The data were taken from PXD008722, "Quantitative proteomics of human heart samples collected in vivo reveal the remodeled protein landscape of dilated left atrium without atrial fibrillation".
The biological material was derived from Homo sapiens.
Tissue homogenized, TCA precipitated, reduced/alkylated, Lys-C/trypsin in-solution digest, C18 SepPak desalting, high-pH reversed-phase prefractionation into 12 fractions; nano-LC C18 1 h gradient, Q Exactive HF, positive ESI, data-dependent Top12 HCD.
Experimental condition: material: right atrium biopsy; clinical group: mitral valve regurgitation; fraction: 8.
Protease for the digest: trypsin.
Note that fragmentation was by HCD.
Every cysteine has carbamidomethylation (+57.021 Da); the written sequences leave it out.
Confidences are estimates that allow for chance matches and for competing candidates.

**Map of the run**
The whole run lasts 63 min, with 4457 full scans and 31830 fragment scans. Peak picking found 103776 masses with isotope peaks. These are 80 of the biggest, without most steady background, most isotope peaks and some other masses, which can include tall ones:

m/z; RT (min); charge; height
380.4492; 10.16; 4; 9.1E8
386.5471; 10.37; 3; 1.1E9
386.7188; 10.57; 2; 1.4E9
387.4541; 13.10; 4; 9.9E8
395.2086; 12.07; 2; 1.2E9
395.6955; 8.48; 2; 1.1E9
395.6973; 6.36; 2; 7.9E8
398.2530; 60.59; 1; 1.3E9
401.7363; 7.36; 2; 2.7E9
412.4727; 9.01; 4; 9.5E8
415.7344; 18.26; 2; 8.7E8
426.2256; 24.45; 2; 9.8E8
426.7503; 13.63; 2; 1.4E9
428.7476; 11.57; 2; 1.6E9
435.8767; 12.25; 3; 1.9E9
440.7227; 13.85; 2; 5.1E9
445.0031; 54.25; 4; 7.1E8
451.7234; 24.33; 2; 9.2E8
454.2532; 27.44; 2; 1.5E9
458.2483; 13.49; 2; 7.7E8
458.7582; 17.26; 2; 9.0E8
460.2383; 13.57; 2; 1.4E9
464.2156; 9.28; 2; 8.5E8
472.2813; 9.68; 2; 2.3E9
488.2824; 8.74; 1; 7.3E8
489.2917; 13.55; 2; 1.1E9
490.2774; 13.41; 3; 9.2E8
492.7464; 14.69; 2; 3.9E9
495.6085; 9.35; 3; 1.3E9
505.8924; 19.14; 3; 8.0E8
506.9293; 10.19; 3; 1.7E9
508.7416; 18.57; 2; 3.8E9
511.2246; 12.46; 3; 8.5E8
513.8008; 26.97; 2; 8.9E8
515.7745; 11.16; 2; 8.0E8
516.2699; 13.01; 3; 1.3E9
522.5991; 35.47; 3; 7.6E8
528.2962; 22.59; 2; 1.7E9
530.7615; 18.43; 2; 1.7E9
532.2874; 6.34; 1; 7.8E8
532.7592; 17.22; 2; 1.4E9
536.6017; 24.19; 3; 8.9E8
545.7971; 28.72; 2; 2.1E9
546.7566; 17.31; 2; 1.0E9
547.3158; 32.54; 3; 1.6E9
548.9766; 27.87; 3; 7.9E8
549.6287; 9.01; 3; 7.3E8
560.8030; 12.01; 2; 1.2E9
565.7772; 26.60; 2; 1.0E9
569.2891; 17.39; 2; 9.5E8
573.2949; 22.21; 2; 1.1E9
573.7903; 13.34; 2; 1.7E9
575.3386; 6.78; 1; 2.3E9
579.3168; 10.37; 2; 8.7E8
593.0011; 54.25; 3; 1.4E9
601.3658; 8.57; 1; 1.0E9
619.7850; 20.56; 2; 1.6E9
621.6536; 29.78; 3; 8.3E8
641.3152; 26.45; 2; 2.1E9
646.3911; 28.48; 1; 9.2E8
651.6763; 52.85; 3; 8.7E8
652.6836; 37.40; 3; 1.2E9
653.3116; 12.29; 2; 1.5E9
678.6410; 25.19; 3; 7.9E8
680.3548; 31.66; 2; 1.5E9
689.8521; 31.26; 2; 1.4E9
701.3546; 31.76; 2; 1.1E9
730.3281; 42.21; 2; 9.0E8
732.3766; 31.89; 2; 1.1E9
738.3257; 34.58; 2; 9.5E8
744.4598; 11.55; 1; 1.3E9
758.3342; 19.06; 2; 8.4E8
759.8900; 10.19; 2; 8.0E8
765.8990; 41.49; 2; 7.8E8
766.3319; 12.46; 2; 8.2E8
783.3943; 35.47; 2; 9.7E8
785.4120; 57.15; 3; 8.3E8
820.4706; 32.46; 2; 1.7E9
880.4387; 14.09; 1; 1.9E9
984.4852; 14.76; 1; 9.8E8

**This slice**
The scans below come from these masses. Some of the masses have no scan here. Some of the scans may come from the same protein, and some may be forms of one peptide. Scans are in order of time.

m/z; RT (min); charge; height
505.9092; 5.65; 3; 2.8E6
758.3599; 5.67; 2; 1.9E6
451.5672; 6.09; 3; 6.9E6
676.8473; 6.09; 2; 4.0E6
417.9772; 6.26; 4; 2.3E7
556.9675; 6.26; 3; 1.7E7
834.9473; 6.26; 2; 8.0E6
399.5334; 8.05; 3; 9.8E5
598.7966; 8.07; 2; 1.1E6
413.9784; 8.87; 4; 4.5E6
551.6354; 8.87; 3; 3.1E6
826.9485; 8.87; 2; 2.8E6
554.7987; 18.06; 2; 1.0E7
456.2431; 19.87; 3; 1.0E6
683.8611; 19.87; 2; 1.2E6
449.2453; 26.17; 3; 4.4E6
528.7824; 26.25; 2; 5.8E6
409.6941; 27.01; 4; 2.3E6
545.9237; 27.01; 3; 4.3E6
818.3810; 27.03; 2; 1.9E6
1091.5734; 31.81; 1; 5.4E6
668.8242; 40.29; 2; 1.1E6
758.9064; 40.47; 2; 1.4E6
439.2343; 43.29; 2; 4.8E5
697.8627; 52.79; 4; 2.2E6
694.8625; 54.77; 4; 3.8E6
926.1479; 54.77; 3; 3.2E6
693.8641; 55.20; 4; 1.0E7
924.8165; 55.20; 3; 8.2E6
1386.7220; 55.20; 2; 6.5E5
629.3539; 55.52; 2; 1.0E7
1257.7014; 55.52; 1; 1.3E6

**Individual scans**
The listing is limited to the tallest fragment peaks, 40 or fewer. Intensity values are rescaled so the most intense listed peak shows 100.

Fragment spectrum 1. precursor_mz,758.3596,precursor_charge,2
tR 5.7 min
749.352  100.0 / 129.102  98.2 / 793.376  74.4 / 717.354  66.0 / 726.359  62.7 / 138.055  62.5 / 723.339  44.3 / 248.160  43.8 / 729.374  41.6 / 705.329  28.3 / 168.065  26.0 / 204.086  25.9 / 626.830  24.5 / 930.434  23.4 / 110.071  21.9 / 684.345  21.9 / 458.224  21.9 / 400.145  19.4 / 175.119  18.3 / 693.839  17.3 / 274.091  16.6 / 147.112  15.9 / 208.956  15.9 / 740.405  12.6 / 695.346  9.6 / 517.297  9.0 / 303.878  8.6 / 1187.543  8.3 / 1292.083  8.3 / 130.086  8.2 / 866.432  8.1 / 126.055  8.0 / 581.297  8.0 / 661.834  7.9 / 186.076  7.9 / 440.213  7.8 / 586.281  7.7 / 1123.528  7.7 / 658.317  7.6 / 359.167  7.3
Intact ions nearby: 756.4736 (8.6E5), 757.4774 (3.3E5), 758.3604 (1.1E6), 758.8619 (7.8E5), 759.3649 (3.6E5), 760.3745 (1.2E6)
Peak labels: imm H at 110.071; y1-H2O at 129.102; y1-NH3 at 130.086; y1 at 147.112; y2 at 248.160; b4-H2O at 440.213; b4 at 458.224; y5-CH4SO at 517.297; y5 at 581.297; b5 at 586.281; y11++ at 658.317; y12-CH4SO++ at 661.834; y12++ at 693.839; a6 at 695.346; b6-H2O at 705.329; b6 at 723.339; p-CH4SO++ at 726.359; y7-CH4SO at 729.374; p-H2O++ at 749.352; y7 at 793.376; y8-CH4SO at 866.432; y8 at 930.434; y10 at 1187.543
Peptide call: EAKEQHPDM[Oxidation]SVTK 99%
Protein: Band 4.1-like protein 3 (EPB41L3, Q9Y2J2) (or a close relative)

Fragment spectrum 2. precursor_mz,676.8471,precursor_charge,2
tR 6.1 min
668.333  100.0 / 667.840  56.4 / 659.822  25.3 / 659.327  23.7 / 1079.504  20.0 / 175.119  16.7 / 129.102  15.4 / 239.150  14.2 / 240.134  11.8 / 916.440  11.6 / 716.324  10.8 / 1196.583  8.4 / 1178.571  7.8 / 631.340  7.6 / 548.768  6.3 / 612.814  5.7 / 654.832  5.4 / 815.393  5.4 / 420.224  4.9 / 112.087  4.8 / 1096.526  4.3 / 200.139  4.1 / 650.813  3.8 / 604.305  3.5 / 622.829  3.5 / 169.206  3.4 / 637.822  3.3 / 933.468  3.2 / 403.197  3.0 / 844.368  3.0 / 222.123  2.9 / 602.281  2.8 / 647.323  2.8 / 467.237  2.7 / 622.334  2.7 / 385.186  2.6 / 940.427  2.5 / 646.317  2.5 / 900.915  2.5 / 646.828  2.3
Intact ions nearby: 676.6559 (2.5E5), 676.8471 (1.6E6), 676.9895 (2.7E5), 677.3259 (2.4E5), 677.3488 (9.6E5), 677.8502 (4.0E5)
Peak labels: imm R-NH3 at 112.087; y1 at 175.119; b2-H2O at 239.150; b2-NH3 at 240.134; b3-NH3 at 403.197; b3 at 420.224; y7++ at 467.237; y8++ at 548.768; y4-NH3 at 602.281; y9-NH3++ at 604.305; y9++ at 612.814; p-H2O++ at 667.840; p-NH3++ at 668.333; y5-NH3 at 716.324; y6-NH3 at 815.393; y7-NH3 at 916.440; y7 at 933.468; y8-NH3 at 1079.504; y8 at 1096.526; b9 at 1178.571
Peptide call: QKYTVNQCRR 90%
Protein: Ceruloplasmin (CP, P00450)

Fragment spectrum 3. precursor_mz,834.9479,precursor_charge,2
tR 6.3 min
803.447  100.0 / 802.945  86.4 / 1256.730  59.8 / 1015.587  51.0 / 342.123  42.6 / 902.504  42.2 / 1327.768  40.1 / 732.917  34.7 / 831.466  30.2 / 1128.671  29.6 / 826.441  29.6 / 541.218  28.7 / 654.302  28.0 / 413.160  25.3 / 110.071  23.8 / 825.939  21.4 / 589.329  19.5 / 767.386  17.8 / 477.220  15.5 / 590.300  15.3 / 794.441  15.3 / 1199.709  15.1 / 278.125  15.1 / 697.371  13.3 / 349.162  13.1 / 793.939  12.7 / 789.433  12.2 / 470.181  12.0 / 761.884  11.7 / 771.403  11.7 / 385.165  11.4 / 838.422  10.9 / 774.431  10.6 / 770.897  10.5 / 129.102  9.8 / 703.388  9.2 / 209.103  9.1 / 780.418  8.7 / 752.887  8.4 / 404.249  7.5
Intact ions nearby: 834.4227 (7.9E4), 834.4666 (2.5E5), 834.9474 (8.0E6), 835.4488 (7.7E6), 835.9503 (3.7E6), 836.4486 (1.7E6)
Peak labels: imm H at 110.071; y1-H2O at 129.102; int HA at 209.103; b3-CH4SO at 278.125; b3 at 342.123; b4-CH4SO at 349.162; a4 at 385.165; y3 at 404.249; b4 at 413.160; b5 at 470.181; b6-CH4SO at 477.220; b6 at 541.218; y6 at 589.329; b7-CH4SO at 590.300; b7 at 654.302; b16++ at 697.371; b8-CH4SO at 703.388; y16++ at 732.917; b17-H2O++ at 752.887; b8 at 767.386; p-CH4SO++ at 802.945; p-CH4SO++ isotope at 803.447; p-H2O++ at 825.939; p-H2O++ isotope at 826.441; y9 at 831.466; b9 at 838.422; y10 at 902.504; y11 at 1015.587; y12 at 1128.671; y13 at 1199.709; y14 at 1256.730; y15 at 1327.768
Peptide call: M[Oxidation]GHAGAIIAGGKGGAKEK 99%
Protein: Succinate--CoA ligase [ADP/GDP-forming] subunit alpha, mitochondrial (SUCLG1, P53597)

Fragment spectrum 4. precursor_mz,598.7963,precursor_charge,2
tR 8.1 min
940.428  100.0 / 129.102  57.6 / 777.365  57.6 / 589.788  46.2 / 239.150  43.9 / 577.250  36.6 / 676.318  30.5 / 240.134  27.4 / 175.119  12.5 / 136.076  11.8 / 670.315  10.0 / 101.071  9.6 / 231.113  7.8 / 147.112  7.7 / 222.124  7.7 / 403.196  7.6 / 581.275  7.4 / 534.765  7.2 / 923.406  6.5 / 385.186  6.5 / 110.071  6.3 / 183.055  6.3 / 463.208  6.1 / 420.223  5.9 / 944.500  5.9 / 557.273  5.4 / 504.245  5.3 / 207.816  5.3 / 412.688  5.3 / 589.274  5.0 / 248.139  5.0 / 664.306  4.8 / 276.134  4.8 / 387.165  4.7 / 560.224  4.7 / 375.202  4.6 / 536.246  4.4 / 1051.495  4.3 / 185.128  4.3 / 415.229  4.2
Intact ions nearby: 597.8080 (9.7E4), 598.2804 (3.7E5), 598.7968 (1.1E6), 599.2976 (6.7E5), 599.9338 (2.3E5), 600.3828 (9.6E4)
Compared with scan 2, this peptide measures about 156.10 Da lighter. Shared peaks include that scan's b3 and y1. Shifted by that mass, divided by the ion's charge: scan 2's y7 to 777.365 (y6 here), y8 to 940.428 (y7 here), y9++ to 534.765 (y8++ here).
Peak labels: a1 at 101.071; imm Y at 136.076; y1 at 175.119; b2-H2O at 239.150; b2-NH3 at 240.134; b3-NH3 at 403.196; b3 at 420.223; y3 at 463.208; b4-NH3 at 504.245; y8++ at 534.765; y4-NH3 at 560.224; y4 at 577.250; p-H2O++ at 589.788; y5 at 676.318; y6 at 777.365; y7-NH3 at 923.406; y7 at 940.428; y8-NH3 at 1051.495
Peptide call: QKYTVNQCR 99%
Protein: Ceruloplasmin (CP, P00450)

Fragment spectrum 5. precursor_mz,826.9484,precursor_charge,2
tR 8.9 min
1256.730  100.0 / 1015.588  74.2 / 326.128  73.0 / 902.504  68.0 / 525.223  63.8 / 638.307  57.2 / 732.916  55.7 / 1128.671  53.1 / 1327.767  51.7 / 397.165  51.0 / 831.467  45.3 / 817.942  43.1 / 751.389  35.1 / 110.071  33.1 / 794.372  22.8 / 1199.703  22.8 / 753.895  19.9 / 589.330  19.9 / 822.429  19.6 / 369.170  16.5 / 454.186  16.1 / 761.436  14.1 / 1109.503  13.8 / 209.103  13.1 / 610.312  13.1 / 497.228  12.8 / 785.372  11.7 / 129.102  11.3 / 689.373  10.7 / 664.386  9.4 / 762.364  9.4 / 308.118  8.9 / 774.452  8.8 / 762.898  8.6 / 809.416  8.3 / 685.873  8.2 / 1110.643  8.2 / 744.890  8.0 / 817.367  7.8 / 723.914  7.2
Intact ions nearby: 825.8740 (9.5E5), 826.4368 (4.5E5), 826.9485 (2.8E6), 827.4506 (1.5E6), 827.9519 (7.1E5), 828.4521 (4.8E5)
Against scan 3, the neutral mass is about 16.00 Da lighter. The peaks in common include scan 3's y9, y10, y11, y12, y13, y14, y15 and y16++. Shifted by that mass: that scan's b3 to 326.128, b4 to 397.165, b5 to 454.186, b6 to 525.223, b7 to 638.307.
Peak labels: imm H at 110.071; y1-H2O at 129.102; int HA at 209.103; b3-H2O at 308.118; b3 at 326.128; a4 at 369.170; b4 at 397.165; b5 at 454.186; a6 at 497.228; b6 at 525.223; y6 at 589.330; a7 at 610.312; b7 at 638.307; y15++ at 664.386; b16++ at 689.373; y16-H2O++ at 723.914; y16++ at 732.916; b17-H2O++ at 744.890; b8 at 751.389; b17++ at 753.895; y8 at 774.452; p-H2O++ at 817.942; b9 at 822.429; y9 at 831.467; y10 at 902.504; y11 at 1015.588; y12 at 1128.671; y13 at 1199.703; y14 at 1256.730; y15 at 1327.767
Peptide call: MGHAGAIIAGGKGGAKEK 99%
Protein: Succinate--CoA ligase [ADP/GDP-forming] subunit alpha, mitochondrial (SUCLG1, P53597)

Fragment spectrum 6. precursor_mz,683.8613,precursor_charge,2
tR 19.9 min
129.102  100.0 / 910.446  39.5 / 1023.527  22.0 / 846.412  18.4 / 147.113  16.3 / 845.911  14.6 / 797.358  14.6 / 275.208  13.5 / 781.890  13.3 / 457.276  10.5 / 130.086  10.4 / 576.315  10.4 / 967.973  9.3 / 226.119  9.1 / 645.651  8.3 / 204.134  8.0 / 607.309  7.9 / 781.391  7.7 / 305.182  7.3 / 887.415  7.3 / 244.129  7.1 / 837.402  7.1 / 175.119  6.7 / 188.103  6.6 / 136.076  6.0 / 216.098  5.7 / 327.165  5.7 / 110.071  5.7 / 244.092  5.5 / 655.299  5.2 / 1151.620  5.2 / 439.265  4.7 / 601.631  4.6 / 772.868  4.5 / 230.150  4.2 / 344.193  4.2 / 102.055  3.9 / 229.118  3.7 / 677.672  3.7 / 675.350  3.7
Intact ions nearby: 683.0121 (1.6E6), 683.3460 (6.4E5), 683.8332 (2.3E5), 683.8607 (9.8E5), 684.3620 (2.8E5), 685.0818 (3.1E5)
Peak labels: y1-H2O at 129.102; y1-NH3 at 130.086; y1 at 147.113; a2 at 188.103; y2 at 204.134; b2 at 216.098; y3 at 305.182; b3-NH3 at 327.165; b3 at 344.193; b4-H2O at 439.265; b4 at 457.276; y10++ at 576.315; p-NH3++ at 675.350; y7 at 797.358; y8 at 910.446; y9 at 1023.527; y10 at 1151.620
Peptide call: NTKIICQGFTGK 99%
Protein: Succinate--CoA ligase [ADP/GDP-forming] subunit alpha, mitochondrial (SUCLG1, P53597)

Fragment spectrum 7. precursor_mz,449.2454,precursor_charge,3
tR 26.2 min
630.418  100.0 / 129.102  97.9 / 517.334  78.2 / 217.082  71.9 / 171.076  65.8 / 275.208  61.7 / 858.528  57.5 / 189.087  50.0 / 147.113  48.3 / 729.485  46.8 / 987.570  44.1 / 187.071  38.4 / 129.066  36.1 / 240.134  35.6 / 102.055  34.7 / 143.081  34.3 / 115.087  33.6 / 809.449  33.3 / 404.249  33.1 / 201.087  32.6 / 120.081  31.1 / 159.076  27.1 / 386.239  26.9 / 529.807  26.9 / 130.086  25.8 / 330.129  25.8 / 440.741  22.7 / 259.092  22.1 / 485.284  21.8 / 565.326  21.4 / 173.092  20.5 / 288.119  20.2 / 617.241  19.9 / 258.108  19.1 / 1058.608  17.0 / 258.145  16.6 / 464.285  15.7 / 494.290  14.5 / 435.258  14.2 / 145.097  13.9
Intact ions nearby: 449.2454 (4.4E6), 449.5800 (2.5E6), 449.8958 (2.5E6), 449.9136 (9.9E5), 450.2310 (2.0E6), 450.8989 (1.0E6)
Peak labels: imm E at 102.055; int AA-CO at 115.087; y1-H2O at 129.102; y1-NH3 at 130.086; int AA at 143.081; y1 at 147.113; int DA-CO at 159.076; int AE-CO at 173.092; int DA at 187.071; a2 at 189.087; int AE at 201.087; b2 at 217.082; int EK-H2O at 240.134; int DAA at 258.108; int EK at 258.145; int EE at 259.092; y2 at 275.208; b3 at 288.119; int AEE at 330.129; y3-H2O at 386.239; y3 at 404.249; y8-H2O++ at 485.284; y8++ at 494.290; y4 at 517.334; y9++ at 529.807; y10++ at 565.326; b6 at 617.241; y5 at 630.418; y6 at 729.485; y7 at 858.528; y8 at 987.570; y9 at 1058.608
Peptide call: TDAAEEVLLEKK 99%
Protein: 3-hydroxyisobutyryl-CoA hydrolase, mitochondrial (HIBCH, Q6NVY1)

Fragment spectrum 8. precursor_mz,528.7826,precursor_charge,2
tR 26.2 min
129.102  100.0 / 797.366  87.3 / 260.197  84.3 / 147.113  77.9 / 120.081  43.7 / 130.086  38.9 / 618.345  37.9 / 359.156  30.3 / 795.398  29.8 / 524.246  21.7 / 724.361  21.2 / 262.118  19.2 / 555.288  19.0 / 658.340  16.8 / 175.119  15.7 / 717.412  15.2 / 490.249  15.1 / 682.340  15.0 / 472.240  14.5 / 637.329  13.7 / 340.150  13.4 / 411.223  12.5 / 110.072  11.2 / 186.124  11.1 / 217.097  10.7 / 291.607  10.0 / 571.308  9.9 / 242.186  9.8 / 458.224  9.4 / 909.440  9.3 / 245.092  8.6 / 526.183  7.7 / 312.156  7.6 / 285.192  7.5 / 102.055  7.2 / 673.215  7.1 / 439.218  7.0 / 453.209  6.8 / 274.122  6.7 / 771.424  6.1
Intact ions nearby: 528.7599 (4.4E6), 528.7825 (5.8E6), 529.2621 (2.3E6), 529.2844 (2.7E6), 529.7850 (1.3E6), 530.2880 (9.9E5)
Peak labels: y1-H2O at 129.102; y1-NH3 at 130.086; y1 at 147.113; y2-H2O at 242.186; y2 at 260.197; a3 at 312.156; b3 at 340.150; int KDD at 359.156; a4 at 411.223; b4 at 439.218; int VKDD at 458.224; y4-H2O at 472.240; y4 at 490.249; y5 at 618.345; b6 at 682.340; y6 at 717.412; b7 at 797.366
Peptide call: [Gln->pyro-Glu]-QDLVKDDIK 99%
Protein: Pyruvate dehydrogenase protein X component, mitochondrial (PDHX, O00330)

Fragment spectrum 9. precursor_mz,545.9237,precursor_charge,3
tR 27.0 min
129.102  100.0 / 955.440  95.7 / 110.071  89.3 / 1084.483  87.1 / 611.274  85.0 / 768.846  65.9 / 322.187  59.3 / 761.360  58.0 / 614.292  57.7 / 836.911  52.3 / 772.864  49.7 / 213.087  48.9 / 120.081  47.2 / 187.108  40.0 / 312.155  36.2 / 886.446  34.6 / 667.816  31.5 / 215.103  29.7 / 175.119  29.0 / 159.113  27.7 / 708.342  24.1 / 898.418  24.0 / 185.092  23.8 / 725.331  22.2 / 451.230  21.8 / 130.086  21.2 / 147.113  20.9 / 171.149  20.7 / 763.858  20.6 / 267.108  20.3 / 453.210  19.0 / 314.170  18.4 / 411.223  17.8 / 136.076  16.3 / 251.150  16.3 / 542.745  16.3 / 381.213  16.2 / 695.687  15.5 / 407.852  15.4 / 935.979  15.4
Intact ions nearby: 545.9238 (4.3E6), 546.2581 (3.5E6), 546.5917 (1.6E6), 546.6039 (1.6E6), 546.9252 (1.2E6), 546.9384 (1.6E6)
Peak labels: imm H at 110.071; imm F at 120.081; imm Y at 136.076; a2 at 159.113; y1 at 175.119; b2 at 187.108; int LH at 251.150; int HE at 267.108; y2 at 322.187; y3 at 451.230; int SDLH at 453.210; y8++ at 542.745; y9++ at 611.274; y4 at 614.292; y10++ at 667.816; y11++ at 725.331; y5 at 761.360; y12++ at 768.846; y6 at 898.418; y7 at 955.440; y8 at 1084.483
Peptide call: VSDLHEGHFYEFR 99%
Protein: Myomesin-3 (MYOM3, Q5VTT5)

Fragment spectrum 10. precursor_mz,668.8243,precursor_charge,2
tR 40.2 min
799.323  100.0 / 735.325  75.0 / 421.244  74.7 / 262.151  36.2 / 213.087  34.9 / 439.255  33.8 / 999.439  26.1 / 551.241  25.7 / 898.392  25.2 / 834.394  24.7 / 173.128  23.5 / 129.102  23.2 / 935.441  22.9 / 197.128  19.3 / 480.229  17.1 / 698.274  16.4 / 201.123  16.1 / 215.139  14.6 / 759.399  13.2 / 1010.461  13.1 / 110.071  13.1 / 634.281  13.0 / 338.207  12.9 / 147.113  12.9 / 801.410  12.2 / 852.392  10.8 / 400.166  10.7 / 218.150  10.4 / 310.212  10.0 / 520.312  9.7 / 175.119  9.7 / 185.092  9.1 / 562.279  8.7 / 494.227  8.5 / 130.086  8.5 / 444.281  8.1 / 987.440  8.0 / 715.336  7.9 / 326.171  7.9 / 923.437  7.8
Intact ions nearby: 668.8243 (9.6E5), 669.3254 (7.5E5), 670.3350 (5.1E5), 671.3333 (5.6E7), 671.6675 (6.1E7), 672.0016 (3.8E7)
Peak labels: int TV-CO at 173.128; y1 at 175.119; a2 at 197.128; int TV at 201.123; int IT at 215.139; y2 at 262.151; a3 at 310.212; b3 at 338.207; y7++ at 400.166; b4-H2O at 421.244; b4 at 439.255; b5-H2O at 520.312; y5 at 551.241; y6-CH4SO at 634.281; y6 at 698.274; y7-CH4SO at 735.325; y7 at 799.323; y8-CH4SO at 834.394; y8 at 898.392; y9-CH4SO at 935.441; y9 at 999.439
Peptide call: [Gln->pyro-Glu]-QLITVTM[Oxidation]SSDSR 99%
Protein: Pyruvate dehydrogenase protein X component, mitochondrial (PDHX, O00330)

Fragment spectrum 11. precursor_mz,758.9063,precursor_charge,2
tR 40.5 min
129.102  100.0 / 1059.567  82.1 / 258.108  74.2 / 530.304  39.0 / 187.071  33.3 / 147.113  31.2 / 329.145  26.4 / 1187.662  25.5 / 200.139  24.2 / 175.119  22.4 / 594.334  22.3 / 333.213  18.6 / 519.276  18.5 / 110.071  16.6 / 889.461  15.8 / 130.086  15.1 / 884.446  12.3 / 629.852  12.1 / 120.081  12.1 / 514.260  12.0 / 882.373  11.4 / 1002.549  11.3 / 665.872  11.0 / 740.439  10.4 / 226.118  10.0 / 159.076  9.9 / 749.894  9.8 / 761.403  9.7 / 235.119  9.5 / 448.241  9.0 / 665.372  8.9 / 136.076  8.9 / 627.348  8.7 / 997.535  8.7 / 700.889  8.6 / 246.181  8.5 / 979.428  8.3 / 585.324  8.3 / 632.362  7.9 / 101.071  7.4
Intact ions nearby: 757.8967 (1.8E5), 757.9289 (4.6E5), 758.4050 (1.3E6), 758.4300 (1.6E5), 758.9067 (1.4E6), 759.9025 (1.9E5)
Peak labels: imm Q at 101.071; y1-H2O at 129.102; y1-NH3 at 130.086; y1 at 147.113; a2 at 159.076; b2 at 187.071; int AK at 200.139; y2 at 246.181; b3 at 258.108; b4 at 329.145; y3 at 333.213; y4 at 448.241; b6 at 514.260; y5 at 519.276; y11-H2O++ at 585.324; y11++ at 594.334; b7 at 627.348; y12++ at 629.852; y6 at 632.362; y13++ at 665.372; y13++ isotope at 665.872; y14++ at 700.889; p-NH3++ at 749.894; y7 at 761.403; b9 at 884.446; y8 at 889.461; b10 at 997.535; y9 at 1002.549; y10 at 1059.567; y11 at 1187.662
Peptide call: DAAAKGIQEIADSVK with an M+1 precursor 99%
Protein: Pyruvate dehydrogenase protein X component, mitochondrial (PDHX, O00330)

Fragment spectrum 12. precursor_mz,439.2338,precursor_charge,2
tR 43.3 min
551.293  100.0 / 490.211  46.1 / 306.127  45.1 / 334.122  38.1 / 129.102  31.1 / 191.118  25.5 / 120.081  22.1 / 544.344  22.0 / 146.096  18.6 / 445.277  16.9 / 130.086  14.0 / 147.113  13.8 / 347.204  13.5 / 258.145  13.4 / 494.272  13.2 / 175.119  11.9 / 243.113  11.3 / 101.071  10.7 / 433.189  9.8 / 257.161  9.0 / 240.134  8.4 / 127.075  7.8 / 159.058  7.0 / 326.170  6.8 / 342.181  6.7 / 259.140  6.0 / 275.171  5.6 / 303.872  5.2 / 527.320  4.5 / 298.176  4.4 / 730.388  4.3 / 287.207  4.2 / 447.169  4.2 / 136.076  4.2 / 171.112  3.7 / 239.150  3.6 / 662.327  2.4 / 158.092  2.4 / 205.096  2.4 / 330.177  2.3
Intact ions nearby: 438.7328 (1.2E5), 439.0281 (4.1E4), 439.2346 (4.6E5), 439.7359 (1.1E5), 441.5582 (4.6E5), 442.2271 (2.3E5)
Peak labels: imm Q at 101.071; y1-H2O at 129.102; y1-NH3 at 130.086; y1 at 147.113; y2-H2O at 257.161; y2-NH3 at 258.145; y2 at 275.171; a2 at 306.127; b2 at 334.122; b4 at 490.211; y5-NH3 at 527.320; y5 at 544.344
Peptide call: M[Oxidation]WGVLQK 75%; M[Oxidation]WVGLQK 20%
The peaks leave doubt about the order of one residue pair.
Protein: Zinc finger protein Pegasus (IKZF5, Q9H5V7), if the peptide is right

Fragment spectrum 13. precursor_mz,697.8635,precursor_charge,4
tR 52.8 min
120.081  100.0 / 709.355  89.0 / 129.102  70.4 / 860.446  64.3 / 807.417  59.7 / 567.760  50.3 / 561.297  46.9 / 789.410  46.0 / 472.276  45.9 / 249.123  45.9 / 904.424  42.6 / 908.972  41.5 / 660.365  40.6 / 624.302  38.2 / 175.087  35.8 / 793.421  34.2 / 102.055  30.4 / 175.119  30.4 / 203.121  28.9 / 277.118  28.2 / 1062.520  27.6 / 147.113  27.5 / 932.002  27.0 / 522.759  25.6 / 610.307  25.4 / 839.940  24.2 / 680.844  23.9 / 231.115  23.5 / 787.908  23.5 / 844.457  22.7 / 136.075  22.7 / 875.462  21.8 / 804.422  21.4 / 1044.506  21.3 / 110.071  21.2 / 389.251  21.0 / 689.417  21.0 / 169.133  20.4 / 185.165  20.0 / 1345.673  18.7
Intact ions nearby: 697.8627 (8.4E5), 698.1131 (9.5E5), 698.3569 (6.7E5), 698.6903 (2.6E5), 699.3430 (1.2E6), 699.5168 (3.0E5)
Peak labels: a1 at 102.055; imm H at 110.071; y1 at 175.119; y3 at 389.251; y9-H2O++ at 522.759; y5 at 561.297; b10++ at 567.760; b11++ at 624.302; y6 at 660.365; b12++ at 680.844; b13++ at 709.355; y7 at 789.410; b15++ at 807.417; y8 at 860.446; y9-H2O at 1044.506; y9 at 1062.520
Peptide call: ERGPEEEHLGILGPVIW[Oxidation]AEVGDTIR 90%
Protein: Ceruloplasmin (CP, P00450)

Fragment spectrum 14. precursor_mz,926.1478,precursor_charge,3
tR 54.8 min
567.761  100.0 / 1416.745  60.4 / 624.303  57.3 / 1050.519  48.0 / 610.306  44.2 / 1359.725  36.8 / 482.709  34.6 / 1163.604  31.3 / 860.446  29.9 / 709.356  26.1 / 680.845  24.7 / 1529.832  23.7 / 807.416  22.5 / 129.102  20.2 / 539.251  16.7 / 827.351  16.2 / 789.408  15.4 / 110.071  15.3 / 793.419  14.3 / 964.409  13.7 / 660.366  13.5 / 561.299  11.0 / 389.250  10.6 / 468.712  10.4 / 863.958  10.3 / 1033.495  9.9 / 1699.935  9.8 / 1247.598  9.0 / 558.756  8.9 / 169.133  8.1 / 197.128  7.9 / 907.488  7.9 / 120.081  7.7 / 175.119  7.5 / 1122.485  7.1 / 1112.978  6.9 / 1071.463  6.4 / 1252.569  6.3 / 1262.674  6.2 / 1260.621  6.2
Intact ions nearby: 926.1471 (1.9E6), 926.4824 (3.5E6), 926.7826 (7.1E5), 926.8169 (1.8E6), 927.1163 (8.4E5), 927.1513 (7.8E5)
Relative to scan 13, the neutral mass is about 12.00 Da lighter. Recurring here: that scan's b13++, b15++, y1, y3, y5, y6, y7 and y8. Shifted by that mass: scan 13's y9 to 1050.519.
Peak labels: imm H at 110.071; int PV-CO at 169.133; y1 at 175.119; int PV at 197.128; y3 at 389.250; b8++ at 482.709; b9++ at 539.251; b10-H2O++ at 558.756; y5 at 561.299; b10++ at 567.761; b11++ at 624.303; y6 at 660.366; b12++ at 680.845; b13++ at 709.356; y7 at 789.408; b15++ at 807.416; b7 at 827.351; y8 at 860.446; b16++ at 863.958; b8 at 964.409; y9-NH3 at 1033.495; y9 at 1050.519; y10 at 1163.604; b11 at 1247.598; y11 at 1262.674; y12 at 1359.725; y13 at 1416.745; y14 at 1529.832; y16 at 1699.935
Peptide call: ERGPEEEHLGILGPVIW[Trp->Kynurenin]AEVGDTIR 90%
Protein: Ceruloplasmin (CP, P00450)

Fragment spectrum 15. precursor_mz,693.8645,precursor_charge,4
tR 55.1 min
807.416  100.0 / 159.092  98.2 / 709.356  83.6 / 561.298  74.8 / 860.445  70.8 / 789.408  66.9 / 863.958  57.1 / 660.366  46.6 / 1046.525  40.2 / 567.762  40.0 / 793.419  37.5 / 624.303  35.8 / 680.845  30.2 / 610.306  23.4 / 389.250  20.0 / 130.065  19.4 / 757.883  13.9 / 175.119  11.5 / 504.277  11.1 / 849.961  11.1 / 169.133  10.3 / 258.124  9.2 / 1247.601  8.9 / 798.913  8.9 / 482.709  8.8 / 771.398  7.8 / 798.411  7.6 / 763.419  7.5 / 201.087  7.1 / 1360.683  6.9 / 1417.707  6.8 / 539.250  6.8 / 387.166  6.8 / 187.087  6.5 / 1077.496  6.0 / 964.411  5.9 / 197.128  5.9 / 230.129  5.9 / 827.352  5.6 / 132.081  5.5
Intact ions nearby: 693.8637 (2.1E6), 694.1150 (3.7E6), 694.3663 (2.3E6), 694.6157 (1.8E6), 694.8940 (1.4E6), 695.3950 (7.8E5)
Relative to scan 14, this peptide measures about 3.99 Da lighter. The peaks in common include that scan's b15++, b16++, y1, y3, y5, y6, y7 and y8. Shifted by that mass: that scan's y9 to 1046.525.
Peak labels: imm W at 159.092; int PV-CO at 169.133; y1 at 175.119; int PV at 197.128; int AE at 201.087; int WA-CO at 230.129; int WA at 258.124; int WAE at 387.166; y3 at 389.250; b8++ at 482.709; y4 at 504.277; b9++ at 539.250; y5 at 561.298; b10++ at 567.762; b11++ at 624.303; y6 at 660.366; b12++ at 680.845; b13++ at 709.356; b14++ at 757.883; y14++ at 763.419; y7-H2O at 771.398; y7 at 789.408; b15-H2O++ at 798.411; b15-H2O++ isotope at 798.913; b15++ at 807.416; b7 at 827.352; y8 at 860.445; b16++ at 863.958; b8 at 964.411; y9 at 1046.525; b9 at 1077.496; b11 at 1247.601; b12 at 1360.683; b13 at 1417.707
Peptide call: ERGPEEEHLGILGPVIWAEVGDTIR 99%
Protein: Ceruloplasmin (CP, P00450)

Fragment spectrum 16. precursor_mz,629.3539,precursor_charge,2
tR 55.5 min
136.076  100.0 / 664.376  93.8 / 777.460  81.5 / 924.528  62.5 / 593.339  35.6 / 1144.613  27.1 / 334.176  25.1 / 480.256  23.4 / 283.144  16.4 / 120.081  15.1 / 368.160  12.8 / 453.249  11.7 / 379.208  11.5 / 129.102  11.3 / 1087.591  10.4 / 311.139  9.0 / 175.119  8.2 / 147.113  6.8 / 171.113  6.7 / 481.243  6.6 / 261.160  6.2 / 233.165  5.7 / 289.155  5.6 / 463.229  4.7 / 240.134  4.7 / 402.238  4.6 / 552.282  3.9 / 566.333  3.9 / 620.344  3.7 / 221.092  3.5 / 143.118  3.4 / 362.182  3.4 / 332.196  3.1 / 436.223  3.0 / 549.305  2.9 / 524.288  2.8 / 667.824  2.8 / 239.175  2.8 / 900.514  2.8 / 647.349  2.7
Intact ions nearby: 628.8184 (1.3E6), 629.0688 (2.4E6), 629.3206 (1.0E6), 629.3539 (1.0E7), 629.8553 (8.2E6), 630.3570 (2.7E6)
Peak labels: imm F at 120.081; imm Y at 136.076; a2 at 143.118; b2 at 171.113; y1 at 175.119; int GY at 221.092; int FL-CO at 233.165; int FL at 261.160; int YF-CO at 283.144; int YF at 311.139; int FLA at 332.196; b3 at 334.176; y3-NH3 at 362.182; int GYF at 368.160; y3 at 379.208; a4 at 453.249; b4-H2O at 463.229; y4 at 480.256; b4 at 481.243; y5 at 593.339; p-H2O++ at 620.344; b6-H2O at 647.349; y6 at 664.376; y7 at 777.460; y8 at 924.528; y9 at 1087.591; y10 at 1144.613
Peptide call: LGYFLALTGFR 99%
Protein: 3-hydroxyisobutyryl-CoA hydrolase, mitochondrial (HIBCH, Q6NVY1)

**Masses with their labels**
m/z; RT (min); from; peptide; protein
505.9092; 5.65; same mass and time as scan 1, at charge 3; EAKEQHPDM[Oxidation]SVTK; EPB41L3 (or a close relative)
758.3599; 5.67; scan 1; EAKEQHPDM[Oxidation]SVTK; EPB41L3 (or a close relative)
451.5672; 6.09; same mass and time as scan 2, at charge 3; QKYTVNQCRR; CP
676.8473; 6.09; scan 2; QKYTVNQCRR; CP
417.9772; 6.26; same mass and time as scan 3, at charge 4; M[Oxidation]GHAGAIIAGGKGGAKEK; SUCLG1
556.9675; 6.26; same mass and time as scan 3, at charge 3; M[Oxidation]GHAGAIIAGGKGGAKEK; SUCLG1
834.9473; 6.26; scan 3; M[Oxidation]GHAGAIIAGGKGGAKEK; SUCLG1
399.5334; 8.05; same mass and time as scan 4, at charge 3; QKYTVNQCR; CP
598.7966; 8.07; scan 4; QKYTVNQCR; CP
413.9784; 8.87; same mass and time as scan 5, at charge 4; MGHAGAIIAGGKGGAKEK; SUCLG1
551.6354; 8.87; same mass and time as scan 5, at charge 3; MGHAGAIIAGGKGGAKEK; SUCLG1
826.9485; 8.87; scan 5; MGHAGAIIAGGKGGAKEK; SUCLG1
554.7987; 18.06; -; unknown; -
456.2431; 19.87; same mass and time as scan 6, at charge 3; NTKIICQGFTGK; SUCLG1
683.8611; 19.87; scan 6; NTKIICQGFTGK; SUCLG1
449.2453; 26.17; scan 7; TDAAEEVLLEKK; HIBCH
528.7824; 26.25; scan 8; [Gln->pyro-Glu]-QDLVKDDIK; PDHX
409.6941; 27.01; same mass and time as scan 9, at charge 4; VSDLHEGHFYEFR; MYOM3
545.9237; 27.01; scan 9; VSDLHEGHFYEFR; MYOM3
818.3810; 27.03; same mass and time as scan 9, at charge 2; VSDLHEGHFYEFR; MYOM3
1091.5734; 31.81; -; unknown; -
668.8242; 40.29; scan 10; [Gln->pyro-Glu]-QLITVTM[Oxidation]SSDSR; PDHX
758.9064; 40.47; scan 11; DAAAKGIQEIADSVK with an M+1 precursor; PDHX
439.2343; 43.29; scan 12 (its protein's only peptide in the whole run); M[Oxidation]WGVLQK (uncertain); IKZF5, if the peptide is right (rests on one peptide)
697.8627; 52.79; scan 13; ERGPEEEHLGILGPVIW[Oxidation]AEVGDTIR; CP
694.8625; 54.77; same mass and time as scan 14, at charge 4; ERGPEEEHLGILGPVIW[Trp->Kynurenin]AEVGDTIR; CP
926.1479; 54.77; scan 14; ERGPEEEHLGILGPVIW[Trp->Kynurenin]AEVGDTIR; CP
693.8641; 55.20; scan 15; ERGPEEEHLGILGPVIWAEVGDTIR; CP
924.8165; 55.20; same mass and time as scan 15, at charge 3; ERGPEEEHLGILGPVIWAEVGDTIR; CP
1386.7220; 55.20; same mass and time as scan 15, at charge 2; ERGPEEEHLGILGPVIWAEVGDTIR; CP
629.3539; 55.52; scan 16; LGYFLALTGFR; HIBCH
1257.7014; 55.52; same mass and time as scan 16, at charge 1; LGYFLALTGFR; HIBCH

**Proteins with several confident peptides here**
- Scans 2, 4, 13, 14 and 15: 3 peptides of Ceruloplasmin (CP, P00450). These scans cover residues 438-462 and 711-720 of its 1065 residues.
- Scans 3, 5 and 6: 2 peptides of Succinate--CoA ligase [ADP/GDP-forming] subunit alpha, mitochondrial (SUCLG1, P53597). These scans cover residues 55-66 and 297-314 of its 346 residues.
- Scans 7 and 16: 2 peptides of 3-hydroxyisobutyryl-CoA hydrolase, mitochondrial (HIBCH, Q6NVY1). These scans cover residues 32-43 and 191-201 of its 386 residues.
- Scans 8, 10 and 11: 3 peptides of Pyruvate dehydrogenase protein X component, mitochondrial (PDHX, O00330). These scans cover residues 317-325, 380-394 and 465-476 of its 501 residues.